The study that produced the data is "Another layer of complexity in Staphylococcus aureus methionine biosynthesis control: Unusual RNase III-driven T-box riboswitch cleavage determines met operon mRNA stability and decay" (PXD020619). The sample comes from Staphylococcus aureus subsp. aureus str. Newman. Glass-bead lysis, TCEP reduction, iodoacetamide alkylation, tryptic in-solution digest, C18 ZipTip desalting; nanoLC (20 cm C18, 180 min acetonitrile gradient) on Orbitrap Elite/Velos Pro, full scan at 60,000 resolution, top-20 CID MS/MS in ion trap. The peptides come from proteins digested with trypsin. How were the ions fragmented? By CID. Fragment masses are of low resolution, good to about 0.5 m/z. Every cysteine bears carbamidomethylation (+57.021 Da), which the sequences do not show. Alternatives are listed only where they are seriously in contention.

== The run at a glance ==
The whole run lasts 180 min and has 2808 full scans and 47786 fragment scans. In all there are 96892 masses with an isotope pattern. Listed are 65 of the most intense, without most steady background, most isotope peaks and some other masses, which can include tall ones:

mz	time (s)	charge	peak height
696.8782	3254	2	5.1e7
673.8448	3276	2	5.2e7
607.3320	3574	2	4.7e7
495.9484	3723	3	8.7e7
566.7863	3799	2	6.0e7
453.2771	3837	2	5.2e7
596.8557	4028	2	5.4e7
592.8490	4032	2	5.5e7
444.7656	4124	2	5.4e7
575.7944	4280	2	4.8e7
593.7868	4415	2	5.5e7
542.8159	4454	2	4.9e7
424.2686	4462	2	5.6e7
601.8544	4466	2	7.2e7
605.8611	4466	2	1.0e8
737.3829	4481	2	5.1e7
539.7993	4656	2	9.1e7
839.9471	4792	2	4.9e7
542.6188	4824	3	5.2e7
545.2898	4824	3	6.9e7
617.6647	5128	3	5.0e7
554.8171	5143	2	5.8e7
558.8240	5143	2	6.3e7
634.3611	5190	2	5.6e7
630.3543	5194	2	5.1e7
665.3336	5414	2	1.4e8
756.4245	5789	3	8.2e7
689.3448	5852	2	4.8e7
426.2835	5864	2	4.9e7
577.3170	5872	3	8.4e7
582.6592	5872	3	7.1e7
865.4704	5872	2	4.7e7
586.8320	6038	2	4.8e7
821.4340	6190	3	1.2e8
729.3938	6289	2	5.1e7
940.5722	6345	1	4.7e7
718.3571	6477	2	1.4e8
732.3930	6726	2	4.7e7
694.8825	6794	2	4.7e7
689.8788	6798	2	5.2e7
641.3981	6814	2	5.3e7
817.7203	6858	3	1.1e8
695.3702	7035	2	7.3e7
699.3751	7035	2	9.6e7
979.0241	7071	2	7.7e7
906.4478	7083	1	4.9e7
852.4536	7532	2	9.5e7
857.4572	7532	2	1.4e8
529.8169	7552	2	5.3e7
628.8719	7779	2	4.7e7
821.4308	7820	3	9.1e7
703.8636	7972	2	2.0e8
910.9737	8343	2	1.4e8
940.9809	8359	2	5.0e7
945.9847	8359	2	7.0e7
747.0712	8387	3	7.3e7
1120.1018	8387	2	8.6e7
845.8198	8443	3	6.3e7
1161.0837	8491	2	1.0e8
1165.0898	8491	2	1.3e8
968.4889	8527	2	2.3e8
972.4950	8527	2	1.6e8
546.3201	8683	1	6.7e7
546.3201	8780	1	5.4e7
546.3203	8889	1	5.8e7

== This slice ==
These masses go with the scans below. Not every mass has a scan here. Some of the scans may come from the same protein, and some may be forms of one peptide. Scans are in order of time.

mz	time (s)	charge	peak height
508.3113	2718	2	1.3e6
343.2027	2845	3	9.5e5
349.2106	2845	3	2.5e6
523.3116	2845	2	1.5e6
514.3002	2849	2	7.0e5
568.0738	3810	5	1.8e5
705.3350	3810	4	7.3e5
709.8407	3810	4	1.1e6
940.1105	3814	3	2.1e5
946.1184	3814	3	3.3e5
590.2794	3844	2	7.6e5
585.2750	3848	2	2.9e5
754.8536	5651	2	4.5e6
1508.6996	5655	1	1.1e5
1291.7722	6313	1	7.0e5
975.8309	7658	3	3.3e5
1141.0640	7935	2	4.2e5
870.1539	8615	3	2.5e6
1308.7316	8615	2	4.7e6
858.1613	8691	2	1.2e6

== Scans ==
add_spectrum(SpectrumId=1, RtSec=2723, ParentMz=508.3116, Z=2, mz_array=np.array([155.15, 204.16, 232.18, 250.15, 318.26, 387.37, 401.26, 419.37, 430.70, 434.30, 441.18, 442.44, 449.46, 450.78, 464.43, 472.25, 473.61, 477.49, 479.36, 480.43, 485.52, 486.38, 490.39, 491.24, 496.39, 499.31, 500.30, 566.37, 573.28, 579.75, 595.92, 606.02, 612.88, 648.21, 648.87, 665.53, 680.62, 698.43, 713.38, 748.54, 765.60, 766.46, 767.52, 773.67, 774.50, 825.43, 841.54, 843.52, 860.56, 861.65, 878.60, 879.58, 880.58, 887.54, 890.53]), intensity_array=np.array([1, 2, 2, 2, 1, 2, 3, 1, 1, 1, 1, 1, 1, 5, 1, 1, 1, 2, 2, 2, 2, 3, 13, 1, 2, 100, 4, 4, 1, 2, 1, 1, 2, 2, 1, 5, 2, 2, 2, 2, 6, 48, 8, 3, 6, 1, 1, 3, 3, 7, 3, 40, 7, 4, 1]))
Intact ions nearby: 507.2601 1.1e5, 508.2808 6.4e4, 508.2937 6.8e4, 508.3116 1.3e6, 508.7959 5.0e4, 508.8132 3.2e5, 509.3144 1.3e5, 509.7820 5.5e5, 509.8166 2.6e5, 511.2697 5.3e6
Labelled peaks: 566.37 is y4; 665.53 is y5; 766.46 is y6; 879.58 is y7; 250.15 is b2; 698.43 is b6; 401.26 is y3-H2O; 843.52 is b7-H2O; 499.31 is parent-H2O++; 767.52 is y6 iso1; 880.58 is y7 iso1
Possible sequences:
1) K(+8.01)ITVFTYK(+8.01) (99%)

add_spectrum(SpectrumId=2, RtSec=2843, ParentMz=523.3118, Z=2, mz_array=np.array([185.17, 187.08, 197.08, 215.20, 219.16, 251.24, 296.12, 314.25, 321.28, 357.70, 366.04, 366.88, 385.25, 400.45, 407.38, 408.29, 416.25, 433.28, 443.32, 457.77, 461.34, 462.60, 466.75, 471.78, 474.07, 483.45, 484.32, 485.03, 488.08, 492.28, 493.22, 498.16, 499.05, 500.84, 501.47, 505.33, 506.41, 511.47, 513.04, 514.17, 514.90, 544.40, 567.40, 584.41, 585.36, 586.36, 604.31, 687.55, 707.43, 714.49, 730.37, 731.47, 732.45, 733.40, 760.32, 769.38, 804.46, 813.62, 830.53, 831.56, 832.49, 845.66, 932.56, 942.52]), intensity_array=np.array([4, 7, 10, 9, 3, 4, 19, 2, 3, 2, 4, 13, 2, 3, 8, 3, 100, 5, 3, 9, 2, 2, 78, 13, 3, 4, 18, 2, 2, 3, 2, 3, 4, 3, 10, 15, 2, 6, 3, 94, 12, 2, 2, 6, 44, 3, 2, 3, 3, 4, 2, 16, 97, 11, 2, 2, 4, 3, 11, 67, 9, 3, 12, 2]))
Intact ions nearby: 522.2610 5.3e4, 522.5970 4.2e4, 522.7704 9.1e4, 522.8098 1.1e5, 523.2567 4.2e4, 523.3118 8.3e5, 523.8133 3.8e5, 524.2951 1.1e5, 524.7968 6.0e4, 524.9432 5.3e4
Labelled peaks: 185.17 is y1; 321.28 is y2; 484.32 is y3; 585.36 is y4; 732.45 is y5; 366.88 is y5++; 831.56 is y6; 416.25 is y6++; 932.56 is y7; 466.75 is y7++; 215.20 is b2; 314.25 is b3; 461.34 is b4; 567.40 is y4-H2O; 714.49 is y5-H2O; 407.38 is y6-H2O++; 457.77 is y7-H2O++; 197.08 is b2-H2O; 296.12 is b3-H2O; 443.32 is b4-H2O; 544.40 is b5-H2O; 707.43 is b6-H2O; 187.08 is a2; 433.28 is a4; 514.17 is parent-H2O++; 586.36 is y4 iso1; 733.40 is y5 iso1; 832.49 is y6 iso1
Possible sequences:
1) ITVFTYK(+8.01)R(+10.01) (99%)

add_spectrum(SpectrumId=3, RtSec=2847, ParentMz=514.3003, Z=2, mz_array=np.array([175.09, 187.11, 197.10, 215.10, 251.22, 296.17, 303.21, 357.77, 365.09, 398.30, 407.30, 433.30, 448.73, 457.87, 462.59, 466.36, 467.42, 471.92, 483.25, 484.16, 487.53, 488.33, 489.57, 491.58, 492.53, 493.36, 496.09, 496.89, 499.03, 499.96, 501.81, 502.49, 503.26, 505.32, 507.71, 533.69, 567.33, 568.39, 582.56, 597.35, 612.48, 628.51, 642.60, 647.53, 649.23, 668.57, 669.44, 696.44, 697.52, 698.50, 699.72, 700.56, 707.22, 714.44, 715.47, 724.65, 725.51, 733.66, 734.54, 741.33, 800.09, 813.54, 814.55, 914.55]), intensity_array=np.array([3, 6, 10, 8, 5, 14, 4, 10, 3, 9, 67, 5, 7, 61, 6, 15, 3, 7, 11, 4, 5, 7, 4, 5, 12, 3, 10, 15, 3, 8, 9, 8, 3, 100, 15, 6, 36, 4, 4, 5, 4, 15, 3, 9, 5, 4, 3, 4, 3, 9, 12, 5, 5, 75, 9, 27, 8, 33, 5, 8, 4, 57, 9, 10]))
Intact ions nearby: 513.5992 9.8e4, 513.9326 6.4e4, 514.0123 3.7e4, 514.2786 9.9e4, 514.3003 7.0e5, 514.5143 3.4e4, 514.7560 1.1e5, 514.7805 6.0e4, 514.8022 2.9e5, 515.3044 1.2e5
Against scan 2, the neutral mass is about 18.02 Da lighter. Shared peaks include that scan's b2. Shifted by that mass, divided by the ion's charge: scan 2's y2 to 303.21, y3 to 466.36, y4 to 567.33, y5 to 714.44, y5++ to 357.77.
Labelled peaks: 175.09 is y1; 303.21 is y2; 466.36 is y3; 567.33 is y4; 714.44 is y5; 357.77 is y5++; 813.54 is y6; 407.30 is y6++; 914.55 is y7; 457.87 is y7++; 215.10 is b2; 696.44 is y5-H2O; 398.30 is y6-H2O++; 197.10 is b2-H2O; 296.17 is b3-H2O; 187.11 is a2; 433.30 is a4; 505.32 is parent-H2O++; 467.42 is y3 iso1; 568.39 is y4 iso1; 715.47 is y5 iso1; 814.55 is y6 iso1
Possible sequences:
1) ITVFTYKR (99%)

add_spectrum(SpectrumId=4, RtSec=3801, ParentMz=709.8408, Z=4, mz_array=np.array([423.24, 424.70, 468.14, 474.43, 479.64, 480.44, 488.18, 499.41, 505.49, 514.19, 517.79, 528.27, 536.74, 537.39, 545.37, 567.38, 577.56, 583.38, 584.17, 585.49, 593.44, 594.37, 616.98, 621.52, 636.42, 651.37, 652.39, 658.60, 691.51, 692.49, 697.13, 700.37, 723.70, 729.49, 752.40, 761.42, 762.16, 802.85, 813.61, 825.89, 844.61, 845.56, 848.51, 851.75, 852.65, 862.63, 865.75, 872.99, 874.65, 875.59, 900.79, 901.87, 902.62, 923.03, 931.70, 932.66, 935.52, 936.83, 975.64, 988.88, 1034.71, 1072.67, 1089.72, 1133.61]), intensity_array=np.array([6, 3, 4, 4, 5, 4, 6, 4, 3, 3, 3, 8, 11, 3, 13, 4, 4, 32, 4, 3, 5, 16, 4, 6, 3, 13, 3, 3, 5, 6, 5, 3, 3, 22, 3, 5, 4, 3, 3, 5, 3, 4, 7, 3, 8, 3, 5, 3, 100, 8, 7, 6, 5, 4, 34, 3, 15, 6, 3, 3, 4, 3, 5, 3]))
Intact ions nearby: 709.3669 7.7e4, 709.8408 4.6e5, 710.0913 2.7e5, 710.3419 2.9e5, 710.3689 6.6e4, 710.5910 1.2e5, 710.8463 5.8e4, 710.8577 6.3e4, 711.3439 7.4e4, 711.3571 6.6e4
Labelled peaks: 499.41 is y5; 636.42 is y6; 848.51 is y8; 935.52 is y9; 1133.61 is y11; 616.98 is y12++; 761.42 is y14++; 874.65 is y16++; 583.38 is y16+++; 931.70 is y17++; 729.49 is y20+++; 651.37 is b5; 975.64 is b8; 545.37 is b9++; 852.65 is b14++; 652.39 is b5 iso1
Possible sequences:
1) HFK(+8.01)DDPNINPEECVVVSPDHGGVTR(+10.01) (99%)

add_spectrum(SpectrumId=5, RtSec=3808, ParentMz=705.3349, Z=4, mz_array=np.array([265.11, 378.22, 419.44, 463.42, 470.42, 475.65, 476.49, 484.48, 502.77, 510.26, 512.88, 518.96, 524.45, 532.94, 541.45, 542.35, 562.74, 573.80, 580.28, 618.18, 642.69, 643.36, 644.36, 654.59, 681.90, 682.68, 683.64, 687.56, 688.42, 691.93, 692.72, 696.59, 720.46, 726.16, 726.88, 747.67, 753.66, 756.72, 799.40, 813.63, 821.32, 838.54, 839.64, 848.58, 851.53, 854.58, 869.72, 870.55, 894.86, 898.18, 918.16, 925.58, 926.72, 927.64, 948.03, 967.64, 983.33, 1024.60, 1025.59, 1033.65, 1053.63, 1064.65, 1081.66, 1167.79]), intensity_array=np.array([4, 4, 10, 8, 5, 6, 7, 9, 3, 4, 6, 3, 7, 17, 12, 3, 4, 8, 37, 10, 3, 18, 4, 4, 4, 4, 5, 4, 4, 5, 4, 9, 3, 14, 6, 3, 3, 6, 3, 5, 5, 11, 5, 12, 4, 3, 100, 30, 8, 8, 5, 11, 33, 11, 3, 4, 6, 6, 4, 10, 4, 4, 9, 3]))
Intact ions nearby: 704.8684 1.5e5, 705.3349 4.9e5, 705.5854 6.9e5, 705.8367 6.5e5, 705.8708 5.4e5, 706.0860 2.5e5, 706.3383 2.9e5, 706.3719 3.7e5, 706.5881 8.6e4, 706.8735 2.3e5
Labelled peaks: 838.54 is y8; 925.58 is y9; 463.42 is y9++; 1024.60 is y10; 691.93 is y13++; 756.72 is y14++; 869.72 is y16++; 580.28 is y16+++; 926.72 is y17++; 618.18 is y17+++; 643.36 is b5; 854.58 is b7; 967.64 is b8; 484.48 is b8++; 1081.66 is b9; 541.45 is b9++; 848.58 is b14++; 898.18 is b15++; 1064.65 is b9-NH3; 644.36 is b5 iso1; 839.64 is y8 iso1; 1025.59 is y10 iso1
Possible sequences:
1) HFKDDPNINPEECVVVSPDHGGVTR (99%)

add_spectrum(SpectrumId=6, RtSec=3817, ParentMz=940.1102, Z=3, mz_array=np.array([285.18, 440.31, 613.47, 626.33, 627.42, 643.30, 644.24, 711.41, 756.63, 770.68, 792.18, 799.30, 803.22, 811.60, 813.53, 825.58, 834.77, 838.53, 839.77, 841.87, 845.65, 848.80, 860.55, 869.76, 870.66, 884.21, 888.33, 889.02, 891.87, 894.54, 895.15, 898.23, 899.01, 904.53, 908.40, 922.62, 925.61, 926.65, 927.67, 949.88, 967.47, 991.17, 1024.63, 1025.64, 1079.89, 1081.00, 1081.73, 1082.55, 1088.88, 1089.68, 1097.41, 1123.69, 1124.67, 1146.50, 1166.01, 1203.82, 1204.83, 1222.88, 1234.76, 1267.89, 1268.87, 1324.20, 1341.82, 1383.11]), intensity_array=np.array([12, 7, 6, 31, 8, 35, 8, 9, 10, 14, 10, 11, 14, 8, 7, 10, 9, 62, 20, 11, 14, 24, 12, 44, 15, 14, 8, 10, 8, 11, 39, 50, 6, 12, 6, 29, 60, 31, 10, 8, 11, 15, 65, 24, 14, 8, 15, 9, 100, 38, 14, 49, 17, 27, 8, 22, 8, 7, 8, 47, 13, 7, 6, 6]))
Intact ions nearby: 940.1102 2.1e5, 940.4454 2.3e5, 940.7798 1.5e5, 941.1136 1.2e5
Same neutral mass as scan 5, at another charge and at about the same time. The peaks in common include scan 5's b8, b9, b15++, y8, y9, y10, y14++ and y16++.
Labelled peaks: 626.33 is y6; 838.53 is y8; 925.61 is y9; 1024.63 is y10; 1123.69 is y11; 756.63 is y14++; 869.76 is y16++; 1088.88 is y20++; 1146.50 is y21++; 1203.82 is y22++; 1267.89 is y23++; 845.65 is y23+++; 894.54 is y24+++; 285.18 is b2; 643.30 is b5; 967.47 is b8; 1081.73 is b9; 799.30 is b13++; 898.23 is b15++; 991.17 is b17++; 1097.41 is b19++; 1166.01 is b20++; 908.40 is y9-NH3; 860.55 is y16-H2O++; 848.80 is b14++ or b23+++; 627.42 is y6 iso1; 644.24 is b5 iso1; 1025.64 is y10 iso1; 1082.55 is b9 iso1; 1124.67 is y11 iso1
Possible sequences:
1) HFKDDPNINPEECVVVSPDHGGVTR (99%)

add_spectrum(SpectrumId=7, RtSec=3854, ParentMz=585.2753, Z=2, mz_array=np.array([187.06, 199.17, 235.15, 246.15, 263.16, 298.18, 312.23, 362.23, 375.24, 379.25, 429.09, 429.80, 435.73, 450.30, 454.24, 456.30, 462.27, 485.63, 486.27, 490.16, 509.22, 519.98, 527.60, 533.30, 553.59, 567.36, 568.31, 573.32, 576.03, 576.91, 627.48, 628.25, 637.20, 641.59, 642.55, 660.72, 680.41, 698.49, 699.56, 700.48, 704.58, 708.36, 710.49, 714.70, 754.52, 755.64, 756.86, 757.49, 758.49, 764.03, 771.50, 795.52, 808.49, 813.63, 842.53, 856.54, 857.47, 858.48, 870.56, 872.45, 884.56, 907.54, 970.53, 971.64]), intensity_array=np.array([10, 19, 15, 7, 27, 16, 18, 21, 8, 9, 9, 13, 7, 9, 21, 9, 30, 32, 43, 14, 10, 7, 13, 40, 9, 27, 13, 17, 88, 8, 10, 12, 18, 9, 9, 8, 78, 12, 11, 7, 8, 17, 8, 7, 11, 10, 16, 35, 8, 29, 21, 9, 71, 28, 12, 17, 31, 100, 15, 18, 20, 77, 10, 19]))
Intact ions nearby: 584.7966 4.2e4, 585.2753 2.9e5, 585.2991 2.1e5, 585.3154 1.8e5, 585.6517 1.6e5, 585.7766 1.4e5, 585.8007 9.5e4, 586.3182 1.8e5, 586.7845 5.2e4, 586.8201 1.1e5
Labelled peaks: 375.24 is y3; 462.27 is y4; 533.30 is y5; 680.41 is y6; 808.49 is y7; 907.54 is y8; 519.98 is y9++; 263.16 is b2; 362.23 is b3; 490.16 is b4; 708.36 is b6; 795.52 is b7; 235.15 is a2; 576.03 is parent-H2O++
Possible sequences:
1) MMVQFASEAR (99%)

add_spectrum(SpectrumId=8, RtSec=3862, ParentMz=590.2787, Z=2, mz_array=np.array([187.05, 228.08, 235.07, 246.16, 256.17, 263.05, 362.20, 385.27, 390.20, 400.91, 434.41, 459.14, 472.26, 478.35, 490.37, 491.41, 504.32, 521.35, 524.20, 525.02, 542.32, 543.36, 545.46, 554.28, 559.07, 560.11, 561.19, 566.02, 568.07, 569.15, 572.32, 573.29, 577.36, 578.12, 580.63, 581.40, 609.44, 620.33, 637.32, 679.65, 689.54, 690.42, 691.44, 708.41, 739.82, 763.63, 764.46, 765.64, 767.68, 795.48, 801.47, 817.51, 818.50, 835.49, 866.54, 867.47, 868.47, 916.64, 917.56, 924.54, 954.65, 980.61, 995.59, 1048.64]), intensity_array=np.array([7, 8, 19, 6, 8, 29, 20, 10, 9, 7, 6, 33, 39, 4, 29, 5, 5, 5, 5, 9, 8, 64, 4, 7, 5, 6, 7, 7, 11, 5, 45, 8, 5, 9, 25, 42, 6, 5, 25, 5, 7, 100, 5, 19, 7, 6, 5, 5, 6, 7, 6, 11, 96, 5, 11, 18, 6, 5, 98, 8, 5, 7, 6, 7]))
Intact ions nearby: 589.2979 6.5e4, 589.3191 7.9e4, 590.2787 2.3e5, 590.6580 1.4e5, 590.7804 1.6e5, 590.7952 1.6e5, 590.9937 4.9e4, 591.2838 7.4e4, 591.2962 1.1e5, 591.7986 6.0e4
Relative to scan 7, this peptide measures about 10.01 Da heavier. Shared peaks include that scan's b2, b3, b4, b6 and b7. Shifted by that mass: scan 7's y3 to 385.27, y4 to 472.26, y5 to 543.36, y6 to 690.42, y7 to 818.50.
Labelled peaks: 256.17 is y2; 385.27 is y3; 472.26 is y4; 543.36 is y5; 690.42 is y6; 818.50 is y7; 917.56 is y8; 459.14 is y8++; 1048.64 is y9; 525.02 is y9++; 263.05 is b2; 362.20 is b3; 490.37 is b4; 637.32 is b5; 708.41 is b6; 795.48 is b7; 924.54 is b8; 995.59 is b9; 801.47 is y7-NH3; 620.33 is b5-NH3; 235.07 is a2; 581.40 is parent-H2O++; 491.41 is b4 iso1
Possible sequences:
1) MMVQFASEAR(+10.01) (99%)

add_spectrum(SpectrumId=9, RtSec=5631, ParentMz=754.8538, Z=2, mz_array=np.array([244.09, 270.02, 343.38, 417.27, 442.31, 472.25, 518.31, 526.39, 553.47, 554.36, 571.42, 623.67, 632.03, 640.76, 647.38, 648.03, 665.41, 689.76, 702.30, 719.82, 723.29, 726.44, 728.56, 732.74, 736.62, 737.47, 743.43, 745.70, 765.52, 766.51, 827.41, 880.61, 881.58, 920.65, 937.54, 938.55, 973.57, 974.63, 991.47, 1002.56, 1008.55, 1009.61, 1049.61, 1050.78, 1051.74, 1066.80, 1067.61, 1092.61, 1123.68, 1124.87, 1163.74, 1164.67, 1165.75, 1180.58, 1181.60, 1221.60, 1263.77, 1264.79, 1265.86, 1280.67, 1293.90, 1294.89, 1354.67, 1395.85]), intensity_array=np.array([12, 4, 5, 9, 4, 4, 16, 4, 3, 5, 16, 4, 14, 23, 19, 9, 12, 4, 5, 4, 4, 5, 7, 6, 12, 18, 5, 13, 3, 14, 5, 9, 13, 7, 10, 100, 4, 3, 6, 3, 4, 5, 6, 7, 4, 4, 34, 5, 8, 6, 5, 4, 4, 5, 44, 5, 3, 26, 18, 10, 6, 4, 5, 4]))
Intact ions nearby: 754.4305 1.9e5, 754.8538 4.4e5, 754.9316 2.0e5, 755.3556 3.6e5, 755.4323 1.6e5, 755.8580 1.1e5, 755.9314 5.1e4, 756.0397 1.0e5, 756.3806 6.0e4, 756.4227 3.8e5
Labelled peaks: 417.27 is y3; 518.31 is y4; 665.41 is y5; 766.51 is y6; 881.58 is y7; 938.55 is y8; 1067.61 is y9; 1181.60 is y10; 1280.67 is y11; 640.76 is y11++; 1395.85 is y12; 442.31 is b4; 571.42 is b5; 743.43 is b7; 991.47 is b9; 1092.61 is b10; 1354.67 is b12; 647.38 is y5-H2O; 920.65 is y8-H2O; 1049.61 is y9-H2O; 1163.74 is y10-H2O; 632.03 is y11-H2O++; 553.47 is b5-H2O; 554.36 is b5-NH3; 726.44 is b7-NH3; 827.41 is b8-NH3; 973.57 is b9-H2O; 1221.60 is b11-H2O; 745.70 is parent-H2O++
Possible sequences:
1) LDVNEGDTFTFDK(+8.01) (99%)

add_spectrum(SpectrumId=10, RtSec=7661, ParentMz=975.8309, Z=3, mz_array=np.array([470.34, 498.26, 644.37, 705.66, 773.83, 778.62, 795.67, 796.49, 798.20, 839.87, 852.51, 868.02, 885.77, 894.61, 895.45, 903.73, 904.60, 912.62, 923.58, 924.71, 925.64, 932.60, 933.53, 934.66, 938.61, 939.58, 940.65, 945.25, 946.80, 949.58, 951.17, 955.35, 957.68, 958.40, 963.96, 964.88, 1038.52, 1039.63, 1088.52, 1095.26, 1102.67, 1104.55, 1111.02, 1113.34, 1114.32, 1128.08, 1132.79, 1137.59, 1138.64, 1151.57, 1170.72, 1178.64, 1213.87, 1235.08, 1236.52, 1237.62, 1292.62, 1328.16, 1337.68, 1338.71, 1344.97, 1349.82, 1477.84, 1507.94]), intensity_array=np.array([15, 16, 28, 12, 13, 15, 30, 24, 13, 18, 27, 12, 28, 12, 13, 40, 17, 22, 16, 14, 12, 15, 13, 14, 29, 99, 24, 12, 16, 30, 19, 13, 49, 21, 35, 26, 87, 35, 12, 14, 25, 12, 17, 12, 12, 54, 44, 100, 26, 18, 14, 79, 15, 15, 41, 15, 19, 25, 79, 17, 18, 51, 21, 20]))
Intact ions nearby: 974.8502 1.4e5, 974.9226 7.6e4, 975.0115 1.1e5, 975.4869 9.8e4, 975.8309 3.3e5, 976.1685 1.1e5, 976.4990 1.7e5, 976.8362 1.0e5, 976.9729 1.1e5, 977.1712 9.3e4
Labelled peaks: 644.37 is y5; 939.58 is y8; 470.34 is y8++; 1102.67 is y9; 1344.97 is y11; 1128.08 is y19++; 1178.64 is y20++; 1235.08 is y21++; 1292.62 is y22++; 1349.82 is y23++; 955.35 is b9; 912.62 is b16++; 903.73 is b16-H2O++; 1132.79 is b20-H2O++; 940.65 is y8 iso1
Possible sequences:
1) QVNDITGNIDFDK(+8.01)LNQYPVVPMNFK(+8.01) (90%)

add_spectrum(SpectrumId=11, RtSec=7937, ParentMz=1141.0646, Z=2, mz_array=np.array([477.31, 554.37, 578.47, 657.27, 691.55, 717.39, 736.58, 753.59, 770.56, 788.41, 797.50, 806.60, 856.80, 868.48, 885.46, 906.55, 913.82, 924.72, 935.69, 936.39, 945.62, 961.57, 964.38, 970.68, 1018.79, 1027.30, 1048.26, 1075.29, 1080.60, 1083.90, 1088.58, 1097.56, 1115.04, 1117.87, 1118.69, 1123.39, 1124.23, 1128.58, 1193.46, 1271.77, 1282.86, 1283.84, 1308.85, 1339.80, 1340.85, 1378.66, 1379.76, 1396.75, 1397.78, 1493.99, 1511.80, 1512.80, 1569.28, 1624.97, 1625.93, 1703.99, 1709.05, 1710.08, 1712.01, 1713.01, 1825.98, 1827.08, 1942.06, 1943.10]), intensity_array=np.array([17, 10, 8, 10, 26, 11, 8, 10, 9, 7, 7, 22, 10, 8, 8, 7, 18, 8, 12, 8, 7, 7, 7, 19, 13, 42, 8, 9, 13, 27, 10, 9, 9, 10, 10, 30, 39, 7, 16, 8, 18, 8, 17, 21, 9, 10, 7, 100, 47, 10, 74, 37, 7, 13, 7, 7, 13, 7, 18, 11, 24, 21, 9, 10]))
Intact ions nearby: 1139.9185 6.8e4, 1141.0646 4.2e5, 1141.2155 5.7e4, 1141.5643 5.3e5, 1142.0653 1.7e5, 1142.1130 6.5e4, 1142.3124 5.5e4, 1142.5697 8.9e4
Labelled peaks: 477.31 is y4; 578.47 is y5; 691.55 is y6; 806.60 is y7; 935.69 is y8; 1282.86 is y11; 1339.80 is y12; 1396.75 is y13; 1511.80 is y14; 1624.97 is y15; 1712.01 is y16; 856.80 is y16++; 1825.98 is y17; 913.82 is y17++; 1027.30 is y19++; 1083.90 is y20++; 770.56 is b7; 885.46 is b8; 1703.99 is b16; 1942.06 is b18; 788.41 is y7-H2O; 753.59 is b7-NH3; 868.48 is b8-NH3; 924.72 is b9-H2O; 1128.58 is b11-H2O; 1283.84 is y11 iso1; 1340.85 is y12 iso1; 1397.78 is y13 iso1; 1512.80 is y14 iso1; 1625.93 is y15 iso1; 1713.01 is y16 iso1; 1827.08 is y17 iso1; 1943.10 is b18 iso1
Possible sequences:
1) DININSIDGGFSLEDLTHQGK(+8.01) (99%)

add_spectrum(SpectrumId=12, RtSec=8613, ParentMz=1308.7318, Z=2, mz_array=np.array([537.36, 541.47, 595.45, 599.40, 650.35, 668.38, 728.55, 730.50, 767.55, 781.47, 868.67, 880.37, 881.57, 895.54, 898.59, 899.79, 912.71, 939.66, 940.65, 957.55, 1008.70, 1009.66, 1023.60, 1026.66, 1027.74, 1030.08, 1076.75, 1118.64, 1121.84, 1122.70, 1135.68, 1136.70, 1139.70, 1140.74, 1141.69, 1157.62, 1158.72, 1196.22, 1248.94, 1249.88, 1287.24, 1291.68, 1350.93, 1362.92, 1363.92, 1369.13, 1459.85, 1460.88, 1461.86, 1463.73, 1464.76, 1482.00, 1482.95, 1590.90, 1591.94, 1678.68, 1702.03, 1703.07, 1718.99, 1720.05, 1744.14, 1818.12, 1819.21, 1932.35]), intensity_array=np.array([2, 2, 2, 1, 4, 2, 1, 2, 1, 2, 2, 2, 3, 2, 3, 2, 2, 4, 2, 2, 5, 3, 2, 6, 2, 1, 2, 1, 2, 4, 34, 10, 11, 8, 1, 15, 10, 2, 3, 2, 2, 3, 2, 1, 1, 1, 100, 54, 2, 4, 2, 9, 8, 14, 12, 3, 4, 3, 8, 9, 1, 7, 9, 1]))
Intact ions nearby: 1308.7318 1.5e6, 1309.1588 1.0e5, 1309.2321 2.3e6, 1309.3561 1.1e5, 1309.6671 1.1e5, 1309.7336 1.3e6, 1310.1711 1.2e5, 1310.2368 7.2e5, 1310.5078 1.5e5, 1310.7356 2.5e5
Labelled peaks: 595.45 is y7; 767.55 is y9; 939.66 is y11; 1135.68 is y13; 1459.85 is y17; 1590.90 is y18; 1718.99 is y19; 1818.12 is y20; 1122.70 is y24++; 599.40 is b6; 898.59 is b9; 1026.66 is b10; 1157.62 is b11; 1482.00 is b15; 1702.03 is y19-NH3; 668.38 is b7-H2O; 781.47 is b8-H2O; 881.57 is b9-NH3; 1008.70 is b10-H2O; 1139.70 is b11-H2O; 1463.73 is b15-H2O; 940.65 is y11 iso1; 1027.74 is b10 iso1; 1136.70 is y13 iso1; 1158.72 is b11 iso1; 1460.88 is y17 iso1; 1482.95 is b15 iso1; 1591.94 is y18 iso1; 1703.07 is y19-NH3 iso1; 1720.05 is y19 iso1; 1819.21 is y20 iso1
Possible sequences:
1) GIDSLLSIVQMPGGIPVATTAIGAAGAK(+8.01) (45%)
2) GLDSLLSIVQMPGGIPVATTAIGAAGAK(+8.01) (45%)
Leucine and isoleucine cannot be told apart here.

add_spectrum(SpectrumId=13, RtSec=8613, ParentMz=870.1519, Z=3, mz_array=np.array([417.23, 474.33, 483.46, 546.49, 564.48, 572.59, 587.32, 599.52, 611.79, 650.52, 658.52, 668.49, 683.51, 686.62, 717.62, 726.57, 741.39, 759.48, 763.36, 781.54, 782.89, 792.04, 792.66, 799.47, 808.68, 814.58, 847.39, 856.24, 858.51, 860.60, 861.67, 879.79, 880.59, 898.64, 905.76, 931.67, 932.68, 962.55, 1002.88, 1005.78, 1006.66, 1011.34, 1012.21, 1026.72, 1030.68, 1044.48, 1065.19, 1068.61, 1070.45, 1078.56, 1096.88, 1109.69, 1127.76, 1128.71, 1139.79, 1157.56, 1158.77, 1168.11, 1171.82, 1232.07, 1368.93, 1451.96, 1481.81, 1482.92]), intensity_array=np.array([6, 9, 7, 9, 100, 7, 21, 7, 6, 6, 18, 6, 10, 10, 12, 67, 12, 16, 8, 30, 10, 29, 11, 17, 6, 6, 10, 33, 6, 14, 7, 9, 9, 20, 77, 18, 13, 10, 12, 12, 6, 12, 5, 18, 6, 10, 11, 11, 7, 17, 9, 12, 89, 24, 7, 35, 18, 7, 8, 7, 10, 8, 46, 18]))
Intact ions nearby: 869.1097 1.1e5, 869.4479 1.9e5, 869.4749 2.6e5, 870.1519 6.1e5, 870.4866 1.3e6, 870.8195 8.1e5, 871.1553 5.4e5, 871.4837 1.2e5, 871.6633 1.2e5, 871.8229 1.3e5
Labelled peaks: 417.23 is y5; 474.33 is y6; 587.32 is y7; 658.52 is y8; 759.48 is y9; 860.60 is y10; 931.67 is y11; 1030.68 is y12; 1127.76 is y13; 564.48 is y13++; 1451.96 is y17; 726.57 is y17++; 792.04 is y18++; 856.24 is y19++; 905.76 is y20++; 1005.78 is y22++; 599.52 is b6; 686.62 is b7; 799.47 is b8; 898.64 is b9; 1026.72 is b10; 1157.56 is b11; 1368.93 is b14; 1481.81 is b15; 1096.88 is b23++; 1232.07 is b27++; 717.62 is y17-H2O++; 668.49 is b7-H2O; 880.59 is b9-H2O; 1139.79 is b11-H2O; 1002.88 is b21-H2O++; 741.39 is b15++ or y9-H2O; 1109.69 is y13-H2O or y24-H2O++; 861.67 is y10 iso1; 932.68 is y11 iso1; 1128.71 is y13 iso1; 1482.92 is b15 iso1
Possible sequences:
1) GIDSLLSIVQMPGGIPVATTAIGAAGAK (50%)
2) GLDSLLSIVQMPGGIPVATTAIGAAGAK (50%)
Leucine and isoleucine cannot be told apart here.

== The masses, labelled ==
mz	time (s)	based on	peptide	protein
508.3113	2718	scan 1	K(+8.01)ITVFTYK(+8.01)	rplU
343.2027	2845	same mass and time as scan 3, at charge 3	ITVFTYKR	rplU
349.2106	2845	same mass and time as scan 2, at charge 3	ITVFTYK(+8.01)R(+10.01)	rplU
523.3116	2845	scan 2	ITVFTYK(+8.01)R(+10.01)	rplU
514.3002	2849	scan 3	ITVFTYKR	rplU
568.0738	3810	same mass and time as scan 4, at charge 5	HFK(+8.01)DDPNINPEECVVVSPDHGGVTR(+10.01)	prs
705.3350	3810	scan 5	HFKDDPNINPEECVVVSPDHGGVTR	prs
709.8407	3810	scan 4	HFK(+8.01)DDPNINPEECVVVSPDHGGVTR(+10.01)	prs
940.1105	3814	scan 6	HFKDDPNINPEECVVVSPDHGGVTR	prs
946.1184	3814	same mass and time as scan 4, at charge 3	HFK(+8.01)DDPNINPEECVVVSPDHGGVTR(+10.01)	prs
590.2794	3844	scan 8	MMVQFASEAR(+10.01)	purE
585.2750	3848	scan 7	MMVQFASEAR	purE
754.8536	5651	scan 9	LDVNEGDTFTFDK(+8.01)	rplU
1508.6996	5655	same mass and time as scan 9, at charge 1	LDVNEGDTFTFDK(+8.01)	rplU
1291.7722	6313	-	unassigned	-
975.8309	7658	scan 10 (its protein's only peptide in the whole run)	QVNDITGNIDFDK(+8.01)LNQYPVVPMNFK(+8.01)	YpoC-like domain-containing protein (A0A0H3K8K3) (rests on one peptide)
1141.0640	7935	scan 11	DININSIDGGFSLEDLTHQGK(+8.01)	aur
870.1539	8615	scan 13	GIDSLLSIVQMPGGIPVATTAIGAAGAK (I or L uncertain)	purE
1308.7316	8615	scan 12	GIDSLLSIVQMPGGIPVATTAIGAAGAK(+8.01) (I or L uncertain)	purE
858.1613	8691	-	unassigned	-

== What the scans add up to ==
- Scans 1, 2, 3 and 9: 3 peptides of Large ribosomal subunit protein bL21 (rplU, A6QHI9). These scans cover residues 25-37 and 70-78 of its 102 residues.
- Scans 7, 8, 12 and 13: 2 peptides of N5-carboxyaminoimidazole ribonucleotide mutase (purE, A0A0H3K7Y1). These scans cover residues 43-52 and 93-120 of its 160 residues.